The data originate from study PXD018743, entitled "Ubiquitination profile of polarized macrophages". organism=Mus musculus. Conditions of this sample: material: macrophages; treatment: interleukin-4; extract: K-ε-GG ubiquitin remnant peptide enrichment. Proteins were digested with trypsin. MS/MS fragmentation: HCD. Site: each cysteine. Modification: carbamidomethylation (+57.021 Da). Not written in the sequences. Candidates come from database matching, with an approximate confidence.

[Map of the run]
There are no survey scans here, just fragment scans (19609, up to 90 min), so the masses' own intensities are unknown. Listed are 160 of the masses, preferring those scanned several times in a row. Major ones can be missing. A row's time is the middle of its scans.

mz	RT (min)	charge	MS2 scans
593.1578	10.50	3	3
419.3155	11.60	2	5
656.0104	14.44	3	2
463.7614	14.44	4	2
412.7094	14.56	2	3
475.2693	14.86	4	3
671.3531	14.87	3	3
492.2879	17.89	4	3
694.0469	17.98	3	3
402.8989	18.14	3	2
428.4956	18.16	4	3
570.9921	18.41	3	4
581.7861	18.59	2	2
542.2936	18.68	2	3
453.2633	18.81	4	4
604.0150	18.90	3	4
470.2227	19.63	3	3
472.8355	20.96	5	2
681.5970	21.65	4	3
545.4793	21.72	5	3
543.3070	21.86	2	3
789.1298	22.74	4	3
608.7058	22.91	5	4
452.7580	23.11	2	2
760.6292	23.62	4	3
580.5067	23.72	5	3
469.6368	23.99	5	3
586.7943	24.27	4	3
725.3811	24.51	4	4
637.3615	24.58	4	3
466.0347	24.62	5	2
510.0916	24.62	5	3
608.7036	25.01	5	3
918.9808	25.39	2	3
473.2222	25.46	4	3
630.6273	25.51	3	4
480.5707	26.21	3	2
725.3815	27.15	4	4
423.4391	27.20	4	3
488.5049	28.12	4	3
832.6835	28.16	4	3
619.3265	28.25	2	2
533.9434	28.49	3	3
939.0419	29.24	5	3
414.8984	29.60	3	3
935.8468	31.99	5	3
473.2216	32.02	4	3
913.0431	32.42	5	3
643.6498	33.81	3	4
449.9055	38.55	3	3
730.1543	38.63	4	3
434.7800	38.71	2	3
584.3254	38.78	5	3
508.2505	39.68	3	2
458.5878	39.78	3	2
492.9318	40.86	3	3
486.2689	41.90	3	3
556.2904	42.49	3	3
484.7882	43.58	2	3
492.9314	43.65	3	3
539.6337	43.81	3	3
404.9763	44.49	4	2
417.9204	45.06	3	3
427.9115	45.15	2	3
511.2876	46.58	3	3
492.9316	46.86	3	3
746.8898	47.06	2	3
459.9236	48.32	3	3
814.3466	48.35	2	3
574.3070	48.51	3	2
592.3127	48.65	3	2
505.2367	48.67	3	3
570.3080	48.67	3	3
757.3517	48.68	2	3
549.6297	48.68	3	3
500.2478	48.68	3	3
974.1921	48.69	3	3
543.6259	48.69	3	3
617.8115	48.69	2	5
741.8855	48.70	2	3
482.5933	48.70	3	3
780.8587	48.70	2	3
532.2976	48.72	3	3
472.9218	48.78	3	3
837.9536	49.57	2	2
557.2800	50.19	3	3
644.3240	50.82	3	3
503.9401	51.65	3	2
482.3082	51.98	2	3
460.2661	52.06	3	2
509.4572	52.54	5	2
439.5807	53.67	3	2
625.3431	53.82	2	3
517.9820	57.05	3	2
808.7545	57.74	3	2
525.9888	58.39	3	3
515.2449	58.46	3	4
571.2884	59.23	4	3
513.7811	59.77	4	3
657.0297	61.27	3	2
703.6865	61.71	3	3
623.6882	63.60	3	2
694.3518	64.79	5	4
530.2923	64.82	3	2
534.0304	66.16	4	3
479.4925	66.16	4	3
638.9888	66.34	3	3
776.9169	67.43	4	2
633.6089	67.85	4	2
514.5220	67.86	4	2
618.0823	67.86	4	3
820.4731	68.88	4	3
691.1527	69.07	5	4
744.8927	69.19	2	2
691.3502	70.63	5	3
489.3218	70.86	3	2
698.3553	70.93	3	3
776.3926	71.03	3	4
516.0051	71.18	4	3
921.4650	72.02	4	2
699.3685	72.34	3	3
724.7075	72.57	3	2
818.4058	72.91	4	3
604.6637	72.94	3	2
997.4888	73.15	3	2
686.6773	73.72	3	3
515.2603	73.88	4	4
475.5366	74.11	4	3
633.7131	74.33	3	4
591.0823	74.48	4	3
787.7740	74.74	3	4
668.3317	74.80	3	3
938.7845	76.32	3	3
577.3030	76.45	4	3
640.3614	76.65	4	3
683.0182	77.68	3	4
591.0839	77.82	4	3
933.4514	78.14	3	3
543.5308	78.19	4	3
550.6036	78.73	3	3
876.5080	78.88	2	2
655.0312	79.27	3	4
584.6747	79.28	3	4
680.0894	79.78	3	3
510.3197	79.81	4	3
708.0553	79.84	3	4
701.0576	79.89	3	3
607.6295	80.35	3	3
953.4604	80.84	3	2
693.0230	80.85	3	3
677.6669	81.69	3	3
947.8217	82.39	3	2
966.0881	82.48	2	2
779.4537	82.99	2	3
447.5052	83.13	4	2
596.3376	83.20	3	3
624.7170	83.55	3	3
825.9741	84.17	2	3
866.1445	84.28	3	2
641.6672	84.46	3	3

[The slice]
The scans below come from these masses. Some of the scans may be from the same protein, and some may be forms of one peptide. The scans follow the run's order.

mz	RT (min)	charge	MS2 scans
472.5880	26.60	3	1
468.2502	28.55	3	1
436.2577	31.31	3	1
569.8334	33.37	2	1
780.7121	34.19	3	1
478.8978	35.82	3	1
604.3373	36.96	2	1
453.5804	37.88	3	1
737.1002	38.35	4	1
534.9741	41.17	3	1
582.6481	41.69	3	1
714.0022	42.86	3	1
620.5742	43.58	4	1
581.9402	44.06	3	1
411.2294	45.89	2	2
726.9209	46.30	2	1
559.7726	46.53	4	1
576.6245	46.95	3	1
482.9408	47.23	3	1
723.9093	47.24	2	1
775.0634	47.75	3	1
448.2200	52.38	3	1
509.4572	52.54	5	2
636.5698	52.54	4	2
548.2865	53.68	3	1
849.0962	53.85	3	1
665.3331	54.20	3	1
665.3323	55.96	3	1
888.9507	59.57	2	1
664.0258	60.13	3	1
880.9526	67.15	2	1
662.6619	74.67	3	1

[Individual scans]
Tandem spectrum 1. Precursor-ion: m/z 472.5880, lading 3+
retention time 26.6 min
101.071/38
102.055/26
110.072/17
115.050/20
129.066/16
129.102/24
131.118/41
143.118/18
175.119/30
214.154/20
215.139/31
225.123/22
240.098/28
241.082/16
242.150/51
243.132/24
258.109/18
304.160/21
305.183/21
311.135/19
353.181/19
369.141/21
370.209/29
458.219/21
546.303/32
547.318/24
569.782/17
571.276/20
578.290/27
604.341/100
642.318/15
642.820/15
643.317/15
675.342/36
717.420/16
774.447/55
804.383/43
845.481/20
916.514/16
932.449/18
Best match: IEEQAAGIGK(+114.04)SAK
Assignment confidence: very high, 99%
Fragment matches: 604.341 y5; 774.447 y7; 242.150 AGI internal; 101.071 Q immonium; 215.139 a2; 102.055 E immonium; 129.102 y1-H2O; 547.318 y4; 243.132 b2; 225.123 b2-H2O; 305.183 y3; 571.276 b5; 845.481 y8; 717.420 y6; 916.514 y9; 643.317 y12-NH3++; 642.820 y12-H2O++; 642.318 b6

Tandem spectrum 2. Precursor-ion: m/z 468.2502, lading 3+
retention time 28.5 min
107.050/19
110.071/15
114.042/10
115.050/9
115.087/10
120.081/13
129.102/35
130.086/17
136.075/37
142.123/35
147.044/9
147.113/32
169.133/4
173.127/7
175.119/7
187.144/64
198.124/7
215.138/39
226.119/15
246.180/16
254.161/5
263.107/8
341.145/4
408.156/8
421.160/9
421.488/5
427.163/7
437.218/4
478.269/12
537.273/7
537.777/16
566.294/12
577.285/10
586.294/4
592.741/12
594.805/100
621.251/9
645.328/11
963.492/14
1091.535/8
Best match: ITPQDK(+114.04)QTMVK
Assignment confidence: very high, 99%
Fragment matches: 594.805 y9++; 187.144 a2; 215.138 b2; 129.102 y1-H2O; 147.113 y1; 130.086 y1-NH3; 246.180 y2; 226.119 PQ internal; 963.492 y7; 478.269 y4; 645.328 y10++; 198.124 PQ-CO internal; 586.294 y9-NH3++; 341.145 PQD internal

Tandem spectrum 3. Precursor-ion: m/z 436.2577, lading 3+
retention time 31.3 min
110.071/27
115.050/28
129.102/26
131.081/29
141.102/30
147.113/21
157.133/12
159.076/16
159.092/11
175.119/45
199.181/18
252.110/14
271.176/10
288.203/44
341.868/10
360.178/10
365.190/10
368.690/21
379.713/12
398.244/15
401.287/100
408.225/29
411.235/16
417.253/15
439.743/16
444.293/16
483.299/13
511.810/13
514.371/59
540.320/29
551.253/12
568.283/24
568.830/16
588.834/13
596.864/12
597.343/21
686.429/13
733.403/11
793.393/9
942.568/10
Best match: LNHEGK(+114.04)IILR
Assignment confidence: very high, 99%
Fragment matches: 401.287 y3; 514.371 y4; 175.119 y1; 288.203 y2; 540.320 y8++; 110.071 H immonium; 597.343 y9++; 252.110 NH internal; 588.834 y9-NH3++; 551.253 b5; 365.190 b3; 271.176 y2-NH3; 942.568 y7; 793.393 b6

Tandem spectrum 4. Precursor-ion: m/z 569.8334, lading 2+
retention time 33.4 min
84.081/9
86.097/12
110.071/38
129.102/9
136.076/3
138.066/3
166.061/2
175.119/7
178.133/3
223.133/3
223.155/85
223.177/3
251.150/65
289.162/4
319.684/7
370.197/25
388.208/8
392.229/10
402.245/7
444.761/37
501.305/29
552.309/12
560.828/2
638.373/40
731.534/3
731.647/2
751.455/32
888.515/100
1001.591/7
Best match: HIHLHVLGGR
Assignment confidence: high, 90%
Close rivals: HLHIHVLGGR (very low, 5%)
These differ only by I and L, which have the same mass.
Fragment matches, taking the likeliest candidate: 888.515 y8; 223.155 a2; 251.150 b2; 638.373 y6; 110.071 H immonium; 444.761 y8++; 751.455 y7; 370.197 b3-H2O; 86.097 L/I immonium; 388.208 b3; 175.119 y1; 319.684 b5++; 1001.591 y9; 402.245 y4; 289.162 y3; 560.828 prec-H2O++

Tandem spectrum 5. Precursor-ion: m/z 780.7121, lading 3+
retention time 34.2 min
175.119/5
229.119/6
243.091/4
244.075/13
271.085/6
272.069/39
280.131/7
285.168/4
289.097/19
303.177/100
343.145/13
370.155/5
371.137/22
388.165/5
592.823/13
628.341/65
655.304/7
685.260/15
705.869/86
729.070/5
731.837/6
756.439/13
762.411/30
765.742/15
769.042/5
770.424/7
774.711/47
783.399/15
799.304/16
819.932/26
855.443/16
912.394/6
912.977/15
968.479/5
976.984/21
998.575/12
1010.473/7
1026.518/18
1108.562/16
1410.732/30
Best match: QCVENADLPEGEK(+114.04)KPIDQR
Assignment confidence: high, 95%
Fragment matches: 303.177 y2; 705.869 y11++; 628.341 y5; 774.711 prec-H2O+++; 272.069 b2-NH3; 1410.732 y11; 762.411 y12++; 819.932 y13++; 371.137 b3-NH3; 976.984 y16++; 289.097 b2; 1026.518 y17++; 799.304 b7-H2O; 855.443 y14++; 783.399 PEGEK(+114.04)K internal; 685.260 b6-NH3; 592.823 y9++; 756.439 y6; 998.575 y7; 655.304 PEGEK(+114.04) internal; 1010.473 b17-H2O++; 912.394 b8-H2O; 271.085 b2-H2O; 229.119 VE internal; 968.479 y16-NH3++; 175.119 y1; 370.155 b3-H2O; 388.165 b3; 285.168 y2-H2O

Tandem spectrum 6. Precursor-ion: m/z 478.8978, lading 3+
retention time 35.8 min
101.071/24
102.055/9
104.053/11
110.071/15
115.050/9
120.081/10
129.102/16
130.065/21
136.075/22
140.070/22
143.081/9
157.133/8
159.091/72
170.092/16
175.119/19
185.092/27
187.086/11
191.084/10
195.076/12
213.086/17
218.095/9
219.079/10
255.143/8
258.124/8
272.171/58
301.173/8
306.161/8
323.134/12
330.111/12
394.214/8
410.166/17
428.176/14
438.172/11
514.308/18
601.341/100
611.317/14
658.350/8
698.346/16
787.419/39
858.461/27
Best match: ETQSMAWSK(+114.04)PR
Assignment confidence: very high, 99%
Fragment matches: 601.341 y4; 159.091 W immonium; 272.171 y2; 787.419 y5; 858.461 y6; 101.071 Q immonium; 175.119 y1; 514.308 y3; 213.086 b2-H2O; 428.176 b4-H2O; 104.053 M immonium; 191.084 SM-CO internal; 219.079 SM internal; 102.055 a1; 255.143 y2-NH3; 394.214 y5++; 258.124 AW internal; 301.173 y4++

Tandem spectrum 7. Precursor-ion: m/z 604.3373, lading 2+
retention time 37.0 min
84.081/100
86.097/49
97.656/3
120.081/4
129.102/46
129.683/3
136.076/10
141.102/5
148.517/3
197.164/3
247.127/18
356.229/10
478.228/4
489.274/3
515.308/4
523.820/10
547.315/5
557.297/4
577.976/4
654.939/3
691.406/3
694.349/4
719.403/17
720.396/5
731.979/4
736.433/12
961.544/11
Best match: KIYTNVK(+114.04)ID
Assignment confidence: high, 90%
Fragment matches: 84.081 K-NH3 immonium; 86.097 L/I immonium; 247.127 y2; 719.403 b6; 961.544 b7; 136.076 Y immonium; 478.228 YTNV internal; 489.274 y3

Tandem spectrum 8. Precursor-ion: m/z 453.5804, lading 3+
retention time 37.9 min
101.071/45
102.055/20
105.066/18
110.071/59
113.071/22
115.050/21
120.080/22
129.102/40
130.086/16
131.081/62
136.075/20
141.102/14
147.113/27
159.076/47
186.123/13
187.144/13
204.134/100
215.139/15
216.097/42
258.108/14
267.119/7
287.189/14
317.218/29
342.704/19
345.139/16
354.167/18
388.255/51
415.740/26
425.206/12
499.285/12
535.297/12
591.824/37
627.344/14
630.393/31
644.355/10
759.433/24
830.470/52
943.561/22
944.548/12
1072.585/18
Best match: ASQELAEK(+114.04)ALGK
Assignment confidence: very high, 99%
Fragment matches: 204.134 y2; 131.081 a2; 830.470 y7; 388.255 y4; 159.076 b2; 101.071 Q immonium; 216.097 SQ internal; 129.102 y1-H2O; 591.824 y10-H2O++; 630.393 y5; 317.218 y3; 147.113 y1; 415.740 y7++; 759.433 y6; 943.561 y8; 102.055 E immonium; 345.139 SQE internal; 130.086 y1-NH3; 258.108 QE internal; 186.123 y2-H2O

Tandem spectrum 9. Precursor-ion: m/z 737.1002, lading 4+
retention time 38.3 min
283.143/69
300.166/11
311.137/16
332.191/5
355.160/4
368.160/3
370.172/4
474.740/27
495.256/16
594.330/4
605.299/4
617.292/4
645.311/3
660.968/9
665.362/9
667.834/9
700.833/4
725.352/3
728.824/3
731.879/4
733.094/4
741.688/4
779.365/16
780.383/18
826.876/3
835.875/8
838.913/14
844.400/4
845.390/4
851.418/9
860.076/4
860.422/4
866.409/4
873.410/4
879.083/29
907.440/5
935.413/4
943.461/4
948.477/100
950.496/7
Best match: FYGK(+114.04)NSSYAHGGLDSNGKPADAVYGQK
Assignment confidence: very high, 99%
Fragment matches: 948.477 y9; 283.143 a2; 879.083 y25+++; 474.740 y9++; 780.383 y7; 311.137 b2; 779.365 y23+++; 495.256 y4; 838.913 y17++; 300.166 GK(+114.04) internal; 667.834 y13++; 665.362 y6; 851.418 y8; 332.191 y3; 907.440 y18++; 935.413 b17++; 594.330 y5; 605.299 y18+++; 860.076 y24+++; 617.292 PADAVY internal; 355.160 PADA internal; 645.311 y24++++; 725.352 y14++; 368.160 b3

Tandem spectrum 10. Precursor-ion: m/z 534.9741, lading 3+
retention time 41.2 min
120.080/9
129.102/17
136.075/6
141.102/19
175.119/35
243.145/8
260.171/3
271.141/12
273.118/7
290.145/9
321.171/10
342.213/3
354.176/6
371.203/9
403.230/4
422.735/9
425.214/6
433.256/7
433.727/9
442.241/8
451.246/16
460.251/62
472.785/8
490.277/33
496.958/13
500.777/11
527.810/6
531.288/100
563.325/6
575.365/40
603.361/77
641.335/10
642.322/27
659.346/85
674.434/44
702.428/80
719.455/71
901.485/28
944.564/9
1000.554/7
Best match: RYIGIVK(+114.04)QAGLDR
Assignment confidence: very high, 99%
Fragment matches: 531.288 y5; 659.346 y6; 702.428 b6; 603.361 b5; 460.251 y4; 674.434 a6; 575.365 a5; 175.119 y1; 490.277 b4; 901.485 y7; 642.322 y6-NH3; 451.246 y7++; 500.777 y8++; 321.171 y6-H2O++; 641.335 y6-H2O; 944.564 b7; 290.145 y2; 371.203 K(+114.04)Q internal; 442.241 y4-H2O; 472.785 b7++; 1000.554 y8; 433.256 b3; 273.118 y2-NH3; 527.810 b8-H2O++; 136.075 Y immonium; 563.325 b9-H2O++; 403.230 y3; 342.213 VK(+114.04) internal

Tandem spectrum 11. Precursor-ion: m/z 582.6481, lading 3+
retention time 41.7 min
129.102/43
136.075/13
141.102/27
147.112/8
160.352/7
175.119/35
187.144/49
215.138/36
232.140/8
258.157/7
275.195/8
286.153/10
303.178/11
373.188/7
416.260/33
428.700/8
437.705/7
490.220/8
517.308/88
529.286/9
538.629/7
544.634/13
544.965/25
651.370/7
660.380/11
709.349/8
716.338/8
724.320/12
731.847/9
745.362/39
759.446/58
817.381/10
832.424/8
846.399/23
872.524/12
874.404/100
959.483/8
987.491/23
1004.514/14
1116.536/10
Best match: GFRPASEEIK(+114.04)TLQR
Assignment confidence: very high, 99%
Fragment matches: 874.404 b8; 517.308 y4; 759.446 y5; 187.144 TL-CO internal; 745.362 b7; 215.138 TL internal; 175.119 y1; 416.260 y3; 987.491 b9; 872.524 y6; 303.178 y2; 286.153 y2-NH3; 529.286 b5; 428.700 b8-H2O++; 373.188 b7++; 437.705 b8++

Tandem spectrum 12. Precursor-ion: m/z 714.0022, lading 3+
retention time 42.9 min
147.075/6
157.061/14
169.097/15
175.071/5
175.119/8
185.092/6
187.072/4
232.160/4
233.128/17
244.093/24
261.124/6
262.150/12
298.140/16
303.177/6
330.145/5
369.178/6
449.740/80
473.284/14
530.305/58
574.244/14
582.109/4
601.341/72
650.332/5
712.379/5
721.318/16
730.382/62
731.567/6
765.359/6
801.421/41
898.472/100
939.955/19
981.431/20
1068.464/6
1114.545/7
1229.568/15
Best match: SSSPYFK(+114.04)DSEPAEAGGIQR
Assignment confidence: very high, 99%
Fragment matches: 898.472 y9; 449.740 y9++; 601.341 y6; 730.382 y7; 530.305 y5; 801.421 y8; 244.093 b3-H2O; 939.955 y16++; 233.128 PY-CO internal; 298.140 EPA internal; 169.097 PA internal; 1229.568 y12; 574.244 K(+114.04)DSE internal; 157.061 b2-H2O; 473.284 y4; 175.119 y1; 1114.545 y11; 261.124 PY internal; 185.092 SP internal; 147.075 a2; 369.178 PAEA internal; 303.177 y2; 765.359 PYFK(+114.04)D internal; 175.071 b2; 712.379 y7-H2O; 650.332 PYFK(+114.04) internal

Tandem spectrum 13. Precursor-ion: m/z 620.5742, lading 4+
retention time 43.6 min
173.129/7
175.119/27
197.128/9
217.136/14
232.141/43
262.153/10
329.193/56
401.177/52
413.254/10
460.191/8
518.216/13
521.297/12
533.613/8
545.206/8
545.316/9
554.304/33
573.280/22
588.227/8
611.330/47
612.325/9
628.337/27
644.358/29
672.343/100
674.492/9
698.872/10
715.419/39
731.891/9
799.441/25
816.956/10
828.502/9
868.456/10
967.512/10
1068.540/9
Best match: RWETVPVSQSLQTNK(+114.04)GPQPGR
Assignment confidence: very high, 99%
Fragment matches: 672.343 b5; 329.193 y3; 611.330 y6; 232.141 y2; 554.304 y5; 175.119 y1; 573.280 b4; 868.456 b7; 698.872 y12++; 967.512 y8; 1068.540 y9; 197.128 VP internal

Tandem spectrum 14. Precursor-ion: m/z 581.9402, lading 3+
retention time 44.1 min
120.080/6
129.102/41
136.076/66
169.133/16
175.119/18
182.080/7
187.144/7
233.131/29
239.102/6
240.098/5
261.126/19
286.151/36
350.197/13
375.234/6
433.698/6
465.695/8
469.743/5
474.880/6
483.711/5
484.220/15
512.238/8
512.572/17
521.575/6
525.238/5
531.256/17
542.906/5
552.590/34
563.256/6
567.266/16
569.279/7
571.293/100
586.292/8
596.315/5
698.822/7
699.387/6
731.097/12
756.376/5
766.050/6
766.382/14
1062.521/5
Best match: not identified

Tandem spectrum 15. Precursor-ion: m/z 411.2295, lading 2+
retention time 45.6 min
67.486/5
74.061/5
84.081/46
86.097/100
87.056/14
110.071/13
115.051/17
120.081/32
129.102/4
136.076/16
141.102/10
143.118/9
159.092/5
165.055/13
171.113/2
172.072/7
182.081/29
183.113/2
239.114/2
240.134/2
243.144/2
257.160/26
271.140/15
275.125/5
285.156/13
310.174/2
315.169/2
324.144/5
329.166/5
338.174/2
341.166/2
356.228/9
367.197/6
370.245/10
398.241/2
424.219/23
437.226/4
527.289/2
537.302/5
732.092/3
Best match: GGGLLK(+114.04)Y
Assignment confidence: low, 50%
Close rivals: GGGIIK(+114.04)Y (low, 50%)
These differ only by I and L, which have the same mass.
Fragment matches, taking the likeliest candidate: 86.097 L/I immonium; 182.081 y1; 257.160 a4; 424.219 y2; 115.051 b2; 136.076 Y immonium; 87.056 a2; 285.156 b4; 370.245 a5; 143.118 GL-CO internal; 356.228 LK(+114.04) internal; 172.072 b3; 537.302 y3; 171.113 GL internal; 398.241 b5

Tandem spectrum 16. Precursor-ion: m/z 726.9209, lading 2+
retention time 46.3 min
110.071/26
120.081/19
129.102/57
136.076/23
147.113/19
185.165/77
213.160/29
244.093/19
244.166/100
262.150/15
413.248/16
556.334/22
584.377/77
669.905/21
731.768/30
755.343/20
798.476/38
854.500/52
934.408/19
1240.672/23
Best match: VLEAK(+114.04)ELALQPK
Assignment confidence: very high, 98%
Fragment matches: 244.166 y2; 185.165 a2; 129.102 y1-H2O; 798.476 y7; 213.160 b2; 1240.672 y10; 556.334 y9++; 147.113 y1; 413.248 b4

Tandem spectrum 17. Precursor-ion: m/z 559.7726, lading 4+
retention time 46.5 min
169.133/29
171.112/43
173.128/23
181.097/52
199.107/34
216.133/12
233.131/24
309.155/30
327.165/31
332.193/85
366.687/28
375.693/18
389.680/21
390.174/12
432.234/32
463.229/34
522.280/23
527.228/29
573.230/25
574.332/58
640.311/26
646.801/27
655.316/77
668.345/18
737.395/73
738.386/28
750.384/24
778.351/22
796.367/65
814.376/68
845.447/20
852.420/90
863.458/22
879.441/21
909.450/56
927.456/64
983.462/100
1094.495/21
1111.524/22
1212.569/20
Best match: M(+15.99)LEHLSSLPTQMDYK(+114.04)GQK
Assignment confidence: very high, 99%
Fragment matches: 983.462 y7; 852.420 y6; 332.193 y3; 655.316 y10++; 737.395 y5; 814.376 b7; 796.367 b7-H2O; 927.456 b8; 574.332 y4; 909.450 b8-H2O; 181.097 PT-H2O internal; 171.112 PT-CO internal; 199.107 PT internal; 463.229 b4-CH4SO; 327.165 PTQ internal; 309.155 PTQ-H2O internal; 527.228 b4; 646.801 y10-NH3++; 640.311 b5; 233.131 a2; 750.384 b7-CH4SO; 863.458 b8-CH4SO; 1111.524 y8; 1094.495 y8-NH3; 1212.569 y9; 390.174 b3

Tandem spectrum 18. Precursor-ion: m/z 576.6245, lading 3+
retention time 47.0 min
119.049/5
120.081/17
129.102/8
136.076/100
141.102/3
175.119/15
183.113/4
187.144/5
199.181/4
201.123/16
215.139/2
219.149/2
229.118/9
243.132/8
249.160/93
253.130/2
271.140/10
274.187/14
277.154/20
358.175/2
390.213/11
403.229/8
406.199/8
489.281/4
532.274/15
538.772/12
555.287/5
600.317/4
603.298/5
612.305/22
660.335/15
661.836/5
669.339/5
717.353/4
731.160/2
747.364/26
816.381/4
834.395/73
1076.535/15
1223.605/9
Best match: YIEVFK(+114.04)SSQEEVR
Assignment confidence: very high, 99%
Fragment matches: 136.076 Y immonium; 249.160 a2; 834.395 y7; 747.364 y6; 612.305 y9++; 277.154 b2; 120.081 F immonium; 201.123 EV-CO internal; 532.274 y4; 1076.535 y8; 175.119 y1; 660.335 y5; 274.187 y2; 538.772 y8++; 390.213 FK(+114.04) internal; 1223.605 y9; 229.118 EV internal; 406.199 b3; 243.132 IE internal; 403.229 y3; 661.836 y10++; 603.298 y9-H2O++; 816.381 y7-H2O; 489.281 VFK(+114.04) internal; 717.353 y11-H2O++; 215.139 IE-CO internal

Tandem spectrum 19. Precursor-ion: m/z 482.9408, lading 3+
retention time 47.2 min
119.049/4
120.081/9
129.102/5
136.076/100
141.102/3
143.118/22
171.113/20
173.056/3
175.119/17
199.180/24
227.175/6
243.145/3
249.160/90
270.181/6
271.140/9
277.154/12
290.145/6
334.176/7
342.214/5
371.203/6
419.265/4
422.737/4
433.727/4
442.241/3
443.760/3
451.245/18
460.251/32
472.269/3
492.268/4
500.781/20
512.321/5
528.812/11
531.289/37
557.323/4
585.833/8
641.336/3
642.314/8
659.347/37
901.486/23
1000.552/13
Compared with scan 10, this peptide measures about 156.10 Da lighter. Recurring here: that scan's y2, y4, y5, y6, y7, y7++, y8 and y8++. Shifted by that mass: that scan's b3 to 277.154 (b2 here), b4 to 334.176 (b3 here).
Best match: YIGIVK(+114.04)QAGLDR
Assignment confidence: very high, 99%
Fragment matches: 136.076 Y immonium; 249.160 a2; 531.289 y5; 659.347 y6; 460.251 y4; 901.486 y7; 143.118 IG-CO internal; 500.781 y8++; 171.113 IG internal; 451.245 y7++; 175.119 y1; 1000.552 y8; 277.154 b2; 585.833 y10++; 334.176 b3; 270.181 GIV internal; 371.203 K(+114.04)Q internal; 290.145 y2; 512.321 GIVK(+114.04) internal; 342.214 VK(+114.04) internal; 557.323 y9++; 492.268 y8-NH3++; 442.241 y4-H2O; 641.336 y6-H2O

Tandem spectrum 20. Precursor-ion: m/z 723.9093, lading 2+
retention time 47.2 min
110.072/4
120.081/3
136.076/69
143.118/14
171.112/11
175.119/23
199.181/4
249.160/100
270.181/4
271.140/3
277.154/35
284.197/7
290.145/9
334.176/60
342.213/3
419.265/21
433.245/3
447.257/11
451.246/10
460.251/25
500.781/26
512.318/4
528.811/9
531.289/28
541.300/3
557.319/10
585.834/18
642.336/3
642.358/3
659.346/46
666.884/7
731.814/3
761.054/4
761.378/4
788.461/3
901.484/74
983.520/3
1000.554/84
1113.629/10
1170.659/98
Same neutral mass as scan 19, at another charge and at about the same time. Recurring here: that scan's y5, y6, y7, y7++, y8, y8++, y9++ and y10++.
Best match: YIGIVK(+114.04)QAGLDR
Assignment confidence: very high, 99%
Fragment matches: 249.160 a2; 1170.659 y10; 1000.554 y8; 901.484 y7; 136.076 Y immonium; 334.176 b3; 659.346 y6; 277.154 b2; 531.289 y5; 500.781 y8++; 460.251 y4; 175.119 y1; 419.265 a4; 585.834 y10++; 143.118 IG-CO internal; 447.257 b4; 171.112 IG internal; 557.319 y9++; 1113.629 y9; 451.246 y7++; 290.145 y2; 284.197 IGI internal; 270.181 GIV internal; 512.318 GIVK(+114.04) internal; 788.461 b6; 983.520 y8-NH3; 342.213 VK(+114.04) internal

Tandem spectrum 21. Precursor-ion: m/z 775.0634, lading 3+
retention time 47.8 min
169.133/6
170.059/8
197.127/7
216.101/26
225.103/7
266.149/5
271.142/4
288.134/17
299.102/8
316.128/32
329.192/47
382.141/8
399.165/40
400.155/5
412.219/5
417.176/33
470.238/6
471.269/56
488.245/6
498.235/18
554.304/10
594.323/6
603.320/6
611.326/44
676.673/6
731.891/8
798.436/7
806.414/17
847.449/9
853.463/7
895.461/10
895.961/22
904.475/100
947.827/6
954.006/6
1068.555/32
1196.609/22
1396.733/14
Against scan 13, the neutral mass is about 156.10 Da lighter. Recurring here: scan 13's y3, y5, y6 and y9. Shifted by that mass: scan 13's b4 to 417.176 (b3 here).
Best match: WETVPVSQSLQTNK(+114.04)GPQPGR
Assignment confidence: very high, 99%
Fragment matches: 904.475 y16++; 329.192 y3; 611.326 y6; 399.165 b3-H2O; 417.176 b3; 1068.555 y9; 316.128 b2; 895.961 y16-NH3++; 1196.609 y10; 498.235 b4-H2O; 288.134 a2; 806.414 y14++; 1396.733 y12; 554.304 y5; 895.461 y16-H2O++; 853.463 y7; 197.127 VP internal; 169.133 VP-CO internal; 954.006 y17++; 412.219 PVSQ internal

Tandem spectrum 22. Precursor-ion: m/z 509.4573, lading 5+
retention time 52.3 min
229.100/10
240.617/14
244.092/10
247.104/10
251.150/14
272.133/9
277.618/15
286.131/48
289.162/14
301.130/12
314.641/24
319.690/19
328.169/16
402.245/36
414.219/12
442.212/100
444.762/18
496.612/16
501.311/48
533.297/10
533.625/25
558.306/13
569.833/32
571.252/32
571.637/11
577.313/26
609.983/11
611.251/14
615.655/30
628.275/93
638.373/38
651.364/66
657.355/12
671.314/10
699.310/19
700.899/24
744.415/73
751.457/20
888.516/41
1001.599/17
Best match: M(+15.99)VVNE(-18.01)GADGGQSVYHIHLHVLGGR
Assignment confidence: low, 40%
Close rivals: something unlisted (low, 60%)
Fragment matches: 442.212 b4-H2O; 628.275 b6; 744.415 y13++; 651.364 y11++; 501.311 y5; 888.516 y8; 638.373 y6; 402.245 y4; 569.833 y10++; 571.252 b5; 615.655 y17+++; 577.313 y16+++; 700.899 y12++; 751.457 y7; 319.690 y6++; 699.310 b7; 444.762 y8++; 1001.599 y9; 328.169 b3-H2O; 496.612 y13+++; 251.150 HI internal; 611.251 b6-NH3; 289.162 y3; 558.306 y15+++; 301.130 YH internal; 244.092 GAD internal; 229.100 b2-H2O; 671.314 a7; 272.133 y3-NH3

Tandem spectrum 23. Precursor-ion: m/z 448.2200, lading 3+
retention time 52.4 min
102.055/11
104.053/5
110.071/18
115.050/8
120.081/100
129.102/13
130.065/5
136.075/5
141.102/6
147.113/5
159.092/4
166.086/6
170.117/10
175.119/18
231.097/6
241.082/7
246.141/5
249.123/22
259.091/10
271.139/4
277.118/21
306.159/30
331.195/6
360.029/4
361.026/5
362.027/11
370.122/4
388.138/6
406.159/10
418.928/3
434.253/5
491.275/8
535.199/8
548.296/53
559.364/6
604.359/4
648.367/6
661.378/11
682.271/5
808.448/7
Best match: FEEEFIK(+114.04)MR
Assignment confidence: very high, 99%
Fragment matches: 120.081 F immonium; 548.296 y3; 306.159 y2; 249.123 a2; 277.118 b2; 175.119 y1; 661.378 y4; 102.055 E immonium; 259.091 EE internal; 406.159 b3; 535.199 b4; 808.448 y5; 241.082 EE-H2O internal; 231.097 EE-CO internal; 331.195 y4++; 104.053 M immonium; 682.271 b5

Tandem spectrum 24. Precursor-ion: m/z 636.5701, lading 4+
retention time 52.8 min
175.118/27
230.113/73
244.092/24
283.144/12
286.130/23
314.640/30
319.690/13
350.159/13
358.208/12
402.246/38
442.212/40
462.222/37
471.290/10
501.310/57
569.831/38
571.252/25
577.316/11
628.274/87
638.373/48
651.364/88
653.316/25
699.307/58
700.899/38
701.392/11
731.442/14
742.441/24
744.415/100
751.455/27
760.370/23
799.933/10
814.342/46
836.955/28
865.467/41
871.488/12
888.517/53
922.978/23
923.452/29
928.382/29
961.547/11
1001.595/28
Against scan 4, this peptide measures about 1404.60 Da heavier. The peaks in common include that scan's y1, y4, y6, y7, y8 and y9.
Best match: M(+15.99)VVNE(-18.01)GADGGQSVYHIHLHVLGGR
Assignment confidence: moderate, 75%
Close rivals: something unlisted (very low, 25%)
Fragment matches: 744.415 y13++; 651.364 y11++; 628.274 b6; 699.307 b7; 501.310 y5; 888.517 y8; 638.373 y6; 814.342 b8; 865.467 y16++; 442.212 b4-H2O; 569.831 y10++; 402.246 y4; 700.899 y12++; 928.382 b10; 836.955 y15++; 1001.595 y9; 175.118 y1; 751.455 y7; 571.252 b5; 244.092 GAD internal; 922.978 y17++; 319.690 y6++; 871.488 y8-NH3; 577.316 y16+++; 799.933 y14-NH3++

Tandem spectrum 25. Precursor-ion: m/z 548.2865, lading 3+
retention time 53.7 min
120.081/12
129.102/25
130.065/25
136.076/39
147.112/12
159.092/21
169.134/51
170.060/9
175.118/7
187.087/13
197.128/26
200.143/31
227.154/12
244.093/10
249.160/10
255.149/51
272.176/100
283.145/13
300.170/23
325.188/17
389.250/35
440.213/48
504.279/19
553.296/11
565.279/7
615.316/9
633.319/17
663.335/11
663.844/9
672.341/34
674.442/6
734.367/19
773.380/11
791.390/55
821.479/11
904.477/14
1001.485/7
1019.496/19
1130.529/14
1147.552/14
Best match: WLPVQDLGTEDK(+114.04)K
Assignment confidence: very high, 99%
Fragment matches: 272.176 a2; 791.390 y6; 169.134 PV-CO internal; 440.213 PVQD internal; 389.250 y2; 672.341 y11++; 197.128 PV internal; 129.102 y1-H2O; 300.170 b2; 159.092 W immonium; 504.279 y3; 734.367 y5; 1019.496 y8; 325.188 PVQ internal; 633.319 y4; 904.477 y7; 1147.552 y9; 1130.529 y9-NH3; 147.112 y1; 663.335 y11-H2O++; 553.296 PVQDL internal; 773.380 y6-H2O; 244.093 QD internal; 615.316 y4-H2O; 565.279 y9-H2O++; 1001.485 y8-H2O

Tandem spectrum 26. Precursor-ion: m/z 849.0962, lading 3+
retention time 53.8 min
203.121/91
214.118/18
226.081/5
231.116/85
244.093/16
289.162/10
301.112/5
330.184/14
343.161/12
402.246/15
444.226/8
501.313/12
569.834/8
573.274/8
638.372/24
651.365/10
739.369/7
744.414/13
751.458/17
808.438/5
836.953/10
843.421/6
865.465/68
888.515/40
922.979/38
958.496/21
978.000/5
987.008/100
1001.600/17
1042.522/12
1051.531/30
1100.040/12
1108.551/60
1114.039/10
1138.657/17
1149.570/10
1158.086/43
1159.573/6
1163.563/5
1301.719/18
Relative to scan 4, this peptide measures about 1406.61 Da heavier. The peaks in common include that scan's y3, y4, y6, y7, y8 and y9.
Best match: MVVNEGADGGQSVYHIHLHVLGGR
Assignment confidence: very high, 99%
Fragment matches: 987.008 y19++; 203.121 a2; 231.116 b2; 865.465 y16++; 1108.551 y21++; 1158.086 y22++; 888.515 y8; 922.979 y17++; 1051.531 y20++; 638.372 y6; 958.496 y18++; 214.118 VN internal; 1301.719 y11; 1138.657 y10; 751.458 y7; 1001.600 y9; 244.093 NE internal; 402.246 y4; 330.184 b3; 744.414 y13++; 343.161 VNE internal; 1100.040 y21-NH3++; 1042.522 y20-H2O++; 501.313 y5; 1149.570 y22-NH3++; 651.365 y11++; 836.953 y15++; 289.162 y3; 573.274 b5; 444.226 b4; 569.834 y10++; 739.369 y21+++; 843.421 prec-NH3+++; 301.112 NEG internal; 808.438 y14++; 978.000 y19-H2O++; 226.081 NE-H2O internal

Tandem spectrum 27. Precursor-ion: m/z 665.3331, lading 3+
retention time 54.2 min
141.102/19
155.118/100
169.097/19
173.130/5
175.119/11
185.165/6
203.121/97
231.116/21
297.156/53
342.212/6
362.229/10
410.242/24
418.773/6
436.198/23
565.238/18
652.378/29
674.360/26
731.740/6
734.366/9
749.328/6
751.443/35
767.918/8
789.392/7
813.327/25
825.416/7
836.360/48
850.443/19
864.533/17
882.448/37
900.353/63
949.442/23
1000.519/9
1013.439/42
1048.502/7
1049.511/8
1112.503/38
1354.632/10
Best match: VMPAQLK(+114.04)VLSM(+15.99)TETCR
Assignment confidence: very high, 99%
Fragment matches: 203.121 a2; 900.353 y7; 297.156 PAQ internal; 836.360 y7-CH4SO; 1013.439 y8; 1112.503 y9; 882.448 y14++; 751.443 PAQLK(+114.04)V internal; 652.378 PAQLK(+114.04) internal; 813.327 y6; 410.242 PAQL internal; 949.442 y8-CH4SO; 436.198 y3; 231.116 b2; 141.102 PA-CO internal; 169.097 PA internal; 850.443 y14-CH4SO++; 565.238 y4; 175.119 y1; 1354.632 y10; 734.366 y11++; 1049.511 y9-CH4SO 13C; 789.392 y12-H2O++; 1048.502 y9-CH4SO; 749.328 y6-CH4SO; 342.212 K(+114.04)V internal

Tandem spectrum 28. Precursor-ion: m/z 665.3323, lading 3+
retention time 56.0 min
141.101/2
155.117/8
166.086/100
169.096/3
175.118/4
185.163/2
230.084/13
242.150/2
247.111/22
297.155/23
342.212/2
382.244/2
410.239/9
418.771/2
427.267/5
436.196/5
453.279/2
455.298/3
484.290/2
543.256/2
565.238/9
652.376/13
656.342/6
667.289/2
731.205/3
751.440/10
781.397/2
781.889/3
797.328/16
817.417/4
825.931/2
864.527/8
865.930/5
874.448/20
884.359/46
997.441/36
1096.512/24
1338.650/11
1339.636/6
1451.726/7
The same precursor as scan 27, but 2 min later. A modification may sit on another residue here, which would move the fragments between the two sites. Shared peaks include scan 27's y1, y3 and y4.
Best match: VM(+15.99)PAQLK(+114.04)VLSMTETCR
Assignment confidence: very high, 99%
Fragment matches: 884.359 y7; 997.441 y8; 1096.512 y9; 297.155 PAQ internal; 247.111 b2; 874.448 y14++; 797.328 y6; 652.376 PAQLK(+114.04) internal; 1338.650 y10; 751.440 PAQLK(+114.04)V internal; 410.239 PAQL internal; 565.238 y4; 1451.726 y11; 656.342 b6; 865.930 y14-NH3++; 436.196 y3; 175.118 y1; 169.096 PA internal; 455.298 LK(+114.04)V internal; 781.889 y12-NH3++; 781.397 y12-H2O++; 543.256 b5; 342.212 K(+114.04)V internal; 141.101 PA-CO internal; 242.150 QL internal; 484.290 QLK(+114.04) internal

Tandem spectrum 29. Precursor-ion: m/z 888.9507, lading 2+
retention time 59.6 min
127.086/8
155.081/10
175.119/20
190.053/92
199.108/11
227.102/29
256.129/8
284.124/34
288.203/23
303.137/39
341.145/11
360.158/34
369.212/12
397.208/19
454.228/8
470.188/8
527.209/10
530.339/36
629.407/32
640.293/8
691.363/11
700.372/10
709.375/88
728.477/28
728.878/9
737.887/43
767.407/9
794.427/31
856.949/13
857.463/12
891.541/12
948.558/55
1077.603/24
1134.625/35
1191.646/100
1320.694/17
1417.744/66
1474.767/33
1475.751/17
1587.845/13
Best match: (+42.01)-M(+15.99)LGPEGGEGYVVK(+114.04)LR
Assignment confidence: very high, 99%
Fragment matches: 1191.646 y10; 190.053 b1; 709.375 y12++; 1417.744 y12; 948.558 y7; 737.887 y13++; 303.137 b2; 530.339 y3; 1134.625 y9; 284.124 GPE internal; 360.158 b3; 1474.767 y13; 629.407 y4; 794.427 y14++; 227.102 PE internal; 728.477 y5; 1077.603 y8; 288.203 y2; 175.119 y1; 397.208 LGPE internal; 1320.694 y11; 856.949 prec-CH4SO++; 1587.845 y14; 891.541 y6; 199.108 PE-CO internal; 341.145 GPEG internal; 155.081 GP internal; 700.372 y12-H2O++; 527.209 PEGGEG internal; 728.878 y13-H2O++; 127.086 GP-CO internal; 470.188 PEGGE internal

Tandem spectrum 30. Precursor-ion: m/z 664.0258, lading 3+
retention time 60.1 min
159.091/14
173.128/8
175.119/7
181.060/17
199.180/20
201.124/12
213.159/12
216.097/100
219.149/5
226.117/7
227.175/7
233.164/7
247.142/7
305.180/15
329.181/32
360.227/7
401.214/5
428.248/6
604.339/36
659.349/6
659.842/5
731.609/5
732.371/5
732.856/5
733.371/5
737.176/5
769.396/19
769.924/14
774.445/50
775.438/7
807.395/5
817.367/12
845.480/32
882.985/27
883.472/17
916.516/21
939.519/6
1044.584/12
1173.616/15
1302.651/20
Compared with scan 1, the neutral mass is about 574.31 Da heavier. Recurring here: that scan's y3, y5, y7, y8 and y9.
Best match: SQIVFIEEQAAGIGK(+114.04)SAK
Assignment confidence: very high, 98%
Fragment matches: 216.097 b2; 774.445 y7; 604.339 y5; 329.181 b3; 845.480 y8; 916.516 y9; 1302.651 y12; 305.180 y3; 1173.616 y11; 1044.584 y10; 201.124 y2-NH3; 213.159 IV internal; 247.142 VF internal; 360.227 IVF internal; 428.248 b4; 219.149 VF-CO internal; 401.214 K(+114.04)SA internal

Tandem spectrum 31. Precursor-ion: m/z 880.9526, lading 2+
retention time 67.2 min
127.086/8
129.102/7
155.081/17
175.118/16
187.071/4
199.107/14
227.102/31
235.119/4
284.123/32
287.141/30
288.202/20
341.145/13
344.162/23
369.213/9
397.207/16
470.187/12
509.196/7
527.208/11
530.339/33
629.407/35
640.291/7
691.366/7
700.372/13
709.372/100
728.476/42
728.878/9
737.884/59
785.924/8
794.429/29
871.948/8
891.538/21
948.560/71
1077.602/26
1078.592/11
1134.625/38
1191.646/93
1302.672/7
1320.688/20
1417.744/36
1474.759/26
Compared with scan 29, this peptide measures about 16.00 Da lighter. Shared peaks include scan 29's y9, y10, y11, y12, y12++, y13, y13++ and y14++. Moved by the same mass: scan 29's b2 to 287.141, b3 to 344.162.
Best match: (+42.01)-MLGPEGGEGYVVK(+114.04)LR
Assignment confidence: very high, 99%
Fragment matches: 709.372 y12++; 1191.646 y10; 948.560 y7; 737.884 y13++; 728.476 y5; 1134.625 y9; 1417.744 y12; 629.407 y4; 530.339 y3; 284.123 GPE internal; 227.102 PE internal; 287.141 b2; 794.429 y14++; 1474.759 y13; 1077.602 y8; 344.162 b3; 891.538 y6; 288.202 y2; 1320.688 y11; 155.081 GP internal; 175.118 y1; 397.207 LGPE internal; 199.107 PE-CO internal; 341.145 GPEG internal; 700.372 y12-H2O++; 470.187 PEGGE internal; 527.208 PEGGEG internal; 728.878 y13-H2O++; 127.086 GP-CO internal; 871.948 prec-H2O++; 1302.672 y11-H2O; 187.071 EG internal

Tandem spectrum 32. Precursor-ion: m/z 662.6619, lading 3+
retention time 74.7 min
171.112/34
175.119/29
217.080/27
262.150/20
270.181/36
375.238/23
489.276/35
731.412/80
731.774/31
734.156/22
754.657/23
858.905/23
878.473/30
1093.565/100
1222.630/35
Best match: LGVFSEMETNFK(+114.04)NLSR
Assignment confidence: very high, 99%
Fragment matches: 1093.565 y8; 731.412 y5; 270.181 b3; 1222.630 y9; 489.276 y4; 171.112 b2; 878.473 y6; 175.119 y1; 217.080 SE internal; 375.238 y3; 858.905 y13++; 262.150 y2

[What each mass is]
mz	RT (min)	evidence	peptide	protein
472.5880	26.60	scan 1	IEEQAAGIGK(+114.04)SAK	Vps36
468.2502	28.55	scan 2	ITPQDK(+114.04)QTMVK	Snx9
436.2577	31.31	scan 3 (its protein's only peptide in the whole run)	LNHEGK(+114.04)IILR	UPF0669 protein C6orf120 homolog (Q9DAY5) (rests on one peptide)
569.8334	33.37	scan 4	HIHLHVLGGR	Hint1 (or a close relative)
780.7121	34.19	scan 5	QCVENADLPEGEK(+114.04)KPIDQR	Psmd1
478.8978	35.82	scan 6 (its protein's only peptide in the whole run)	ETQSMAWSK(+114.04)PR	Timm23 (rests on one peptide)
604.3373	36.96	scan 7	KIYTNVK(+114.04)ID	Tm9sf3
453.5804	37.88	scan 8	ASQELAEK(+114.04)ALGK	Hnrnpf
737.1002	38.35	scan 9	FYGK(+114.04)NSSYAHGGLDSNGKPADAVYGQK	G3bp1
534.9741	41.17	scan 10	RYIGIVK(+114.04)QAGLDR	Hnrnpf
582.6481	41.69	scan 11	GFRPASEEIK(+114.04)TLQR	Tent5a
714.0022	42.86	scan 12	SSSPYFK(+114.04)DSEPAEAGGIQR	Snx9
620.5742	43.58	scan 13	RWETVPVSQSLQTNK(+114.04)GPQPGR	Vps36
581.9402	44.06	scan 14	no label	-
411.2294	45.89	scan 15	GGGLLK(+114.04)Y (I or L uncertain)	Tent5a (or a close relative)
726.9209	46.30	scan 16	VLEAK(+114.04)ELALQPK	Gars1
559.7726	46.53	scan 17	M(+15.99)LEHLSSLPTQMDYK(+114.04)GQK	Spcs1
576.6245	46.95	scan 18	YIEVFK(+114.04)SSQEEVR	Hnrnpf
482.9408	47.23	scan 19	YIGIVK(+114.04)QAGLDR	Hnrnpf
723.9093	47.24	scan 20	YIGIVK(+114.04)QAGLDR	Hnrnpf
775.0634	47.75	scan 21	WETVPVSQSLQTNK(+114.04)GPQPGR	Vps36
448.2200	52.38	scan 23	FEEEFIK(+114.04)MR	Snx9
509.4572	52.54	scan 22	M(+15.99)VVNE(-18.01)GADGGQSVYHIHLHVLGGR (only a guess)	Hint1, if the peptide is right
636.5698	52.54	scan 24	M(+15.99)VVNE(-18.01)GADGGQSVYHIHLHVLGGR (uncertain)	Hint1, if the peptide is right
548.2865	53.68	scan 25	WLPVQDLGTEDK(+114.04)K	Spcs1
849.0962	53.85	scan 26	MVVNEGADGGQSVYHIHLHVLGGR	Hint1
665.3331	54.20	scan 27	VMPAQLK(+114.04)VLSM(+15.99)TETCR	Psmd1
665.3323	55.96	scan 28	VM(+15.99)PAQLK(+114.04)VLSMTETCR	Psmd1
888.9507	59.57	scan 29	(+42.01)-M(+15.99)LGPEGGEGYVVK(+114.04)LR	Hnrnpf
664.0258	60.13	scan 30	SQIVFIEEQAAGIGK(+114.04)SAK	Vps36
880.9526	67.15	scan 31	(+42.01)-MLGPEGGEGYVVK(+114.04)LR	Hnrnpf
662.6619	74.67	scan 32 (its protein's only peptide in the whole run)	LGVFSEMETNFK(+114.04)NLSR	Fibp (rests on one peptide)

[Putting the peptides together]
- Scans 1, 13, 21 and 30: 4 peptides of Vacuolar protein-sorting-associated protein 36 (Vps36, Q91XD6). These scans cover residues 64-81 and 130-150 of its 386 residues.
- Scans 2, 12 and 23: 3 peptides of Sorting nexin-9 (Snx9, Q91VH2). These scans cover residues 173-191, 319-327 and 529-539 of its 595 residues.
- Scans 4 and 26: 2 peptides of Adenosine 5'-monophosphoramidase HINT1 (Hint1, P70349). These scans cover residues 96-119 of its 126 residues. 1 of the peptides could also come from a close relative. Scans 22 and 24 may belong here too.
- Scans 5, 27 and 28: 2 peptides of 26S proteasome non-ATPase regulatory subunit 1 (Psmd1, Q3TXS7). These scans cover residues 111-129 and 884-899 of its 953 residues.
- Scans 8, 10, 18, 19, 20, 29 and 31: 5 peptides of Heterogeneous nuclear ribonucleoprotein F (Hnrnpf, Q9Z2X1). These scans cover residues 2-16, 160-171, 180-192 and 218-230 of its 415 residues.
- Scans 11 and 15: 2 peptides of Terminal nucleotidyltransferase 5A (Tent5a, D3Z5S8). These scans cover residues 295-301 and 308-321 of its 447 residues. 1 of the peptides could also come from a close relative.
- Scans 17 and 25: 2 peptides of Signal peptidase complex subunit 1 (Spcs1, Q9D958). These scans cover residues 60-77 and 136-148 of its 161 residues.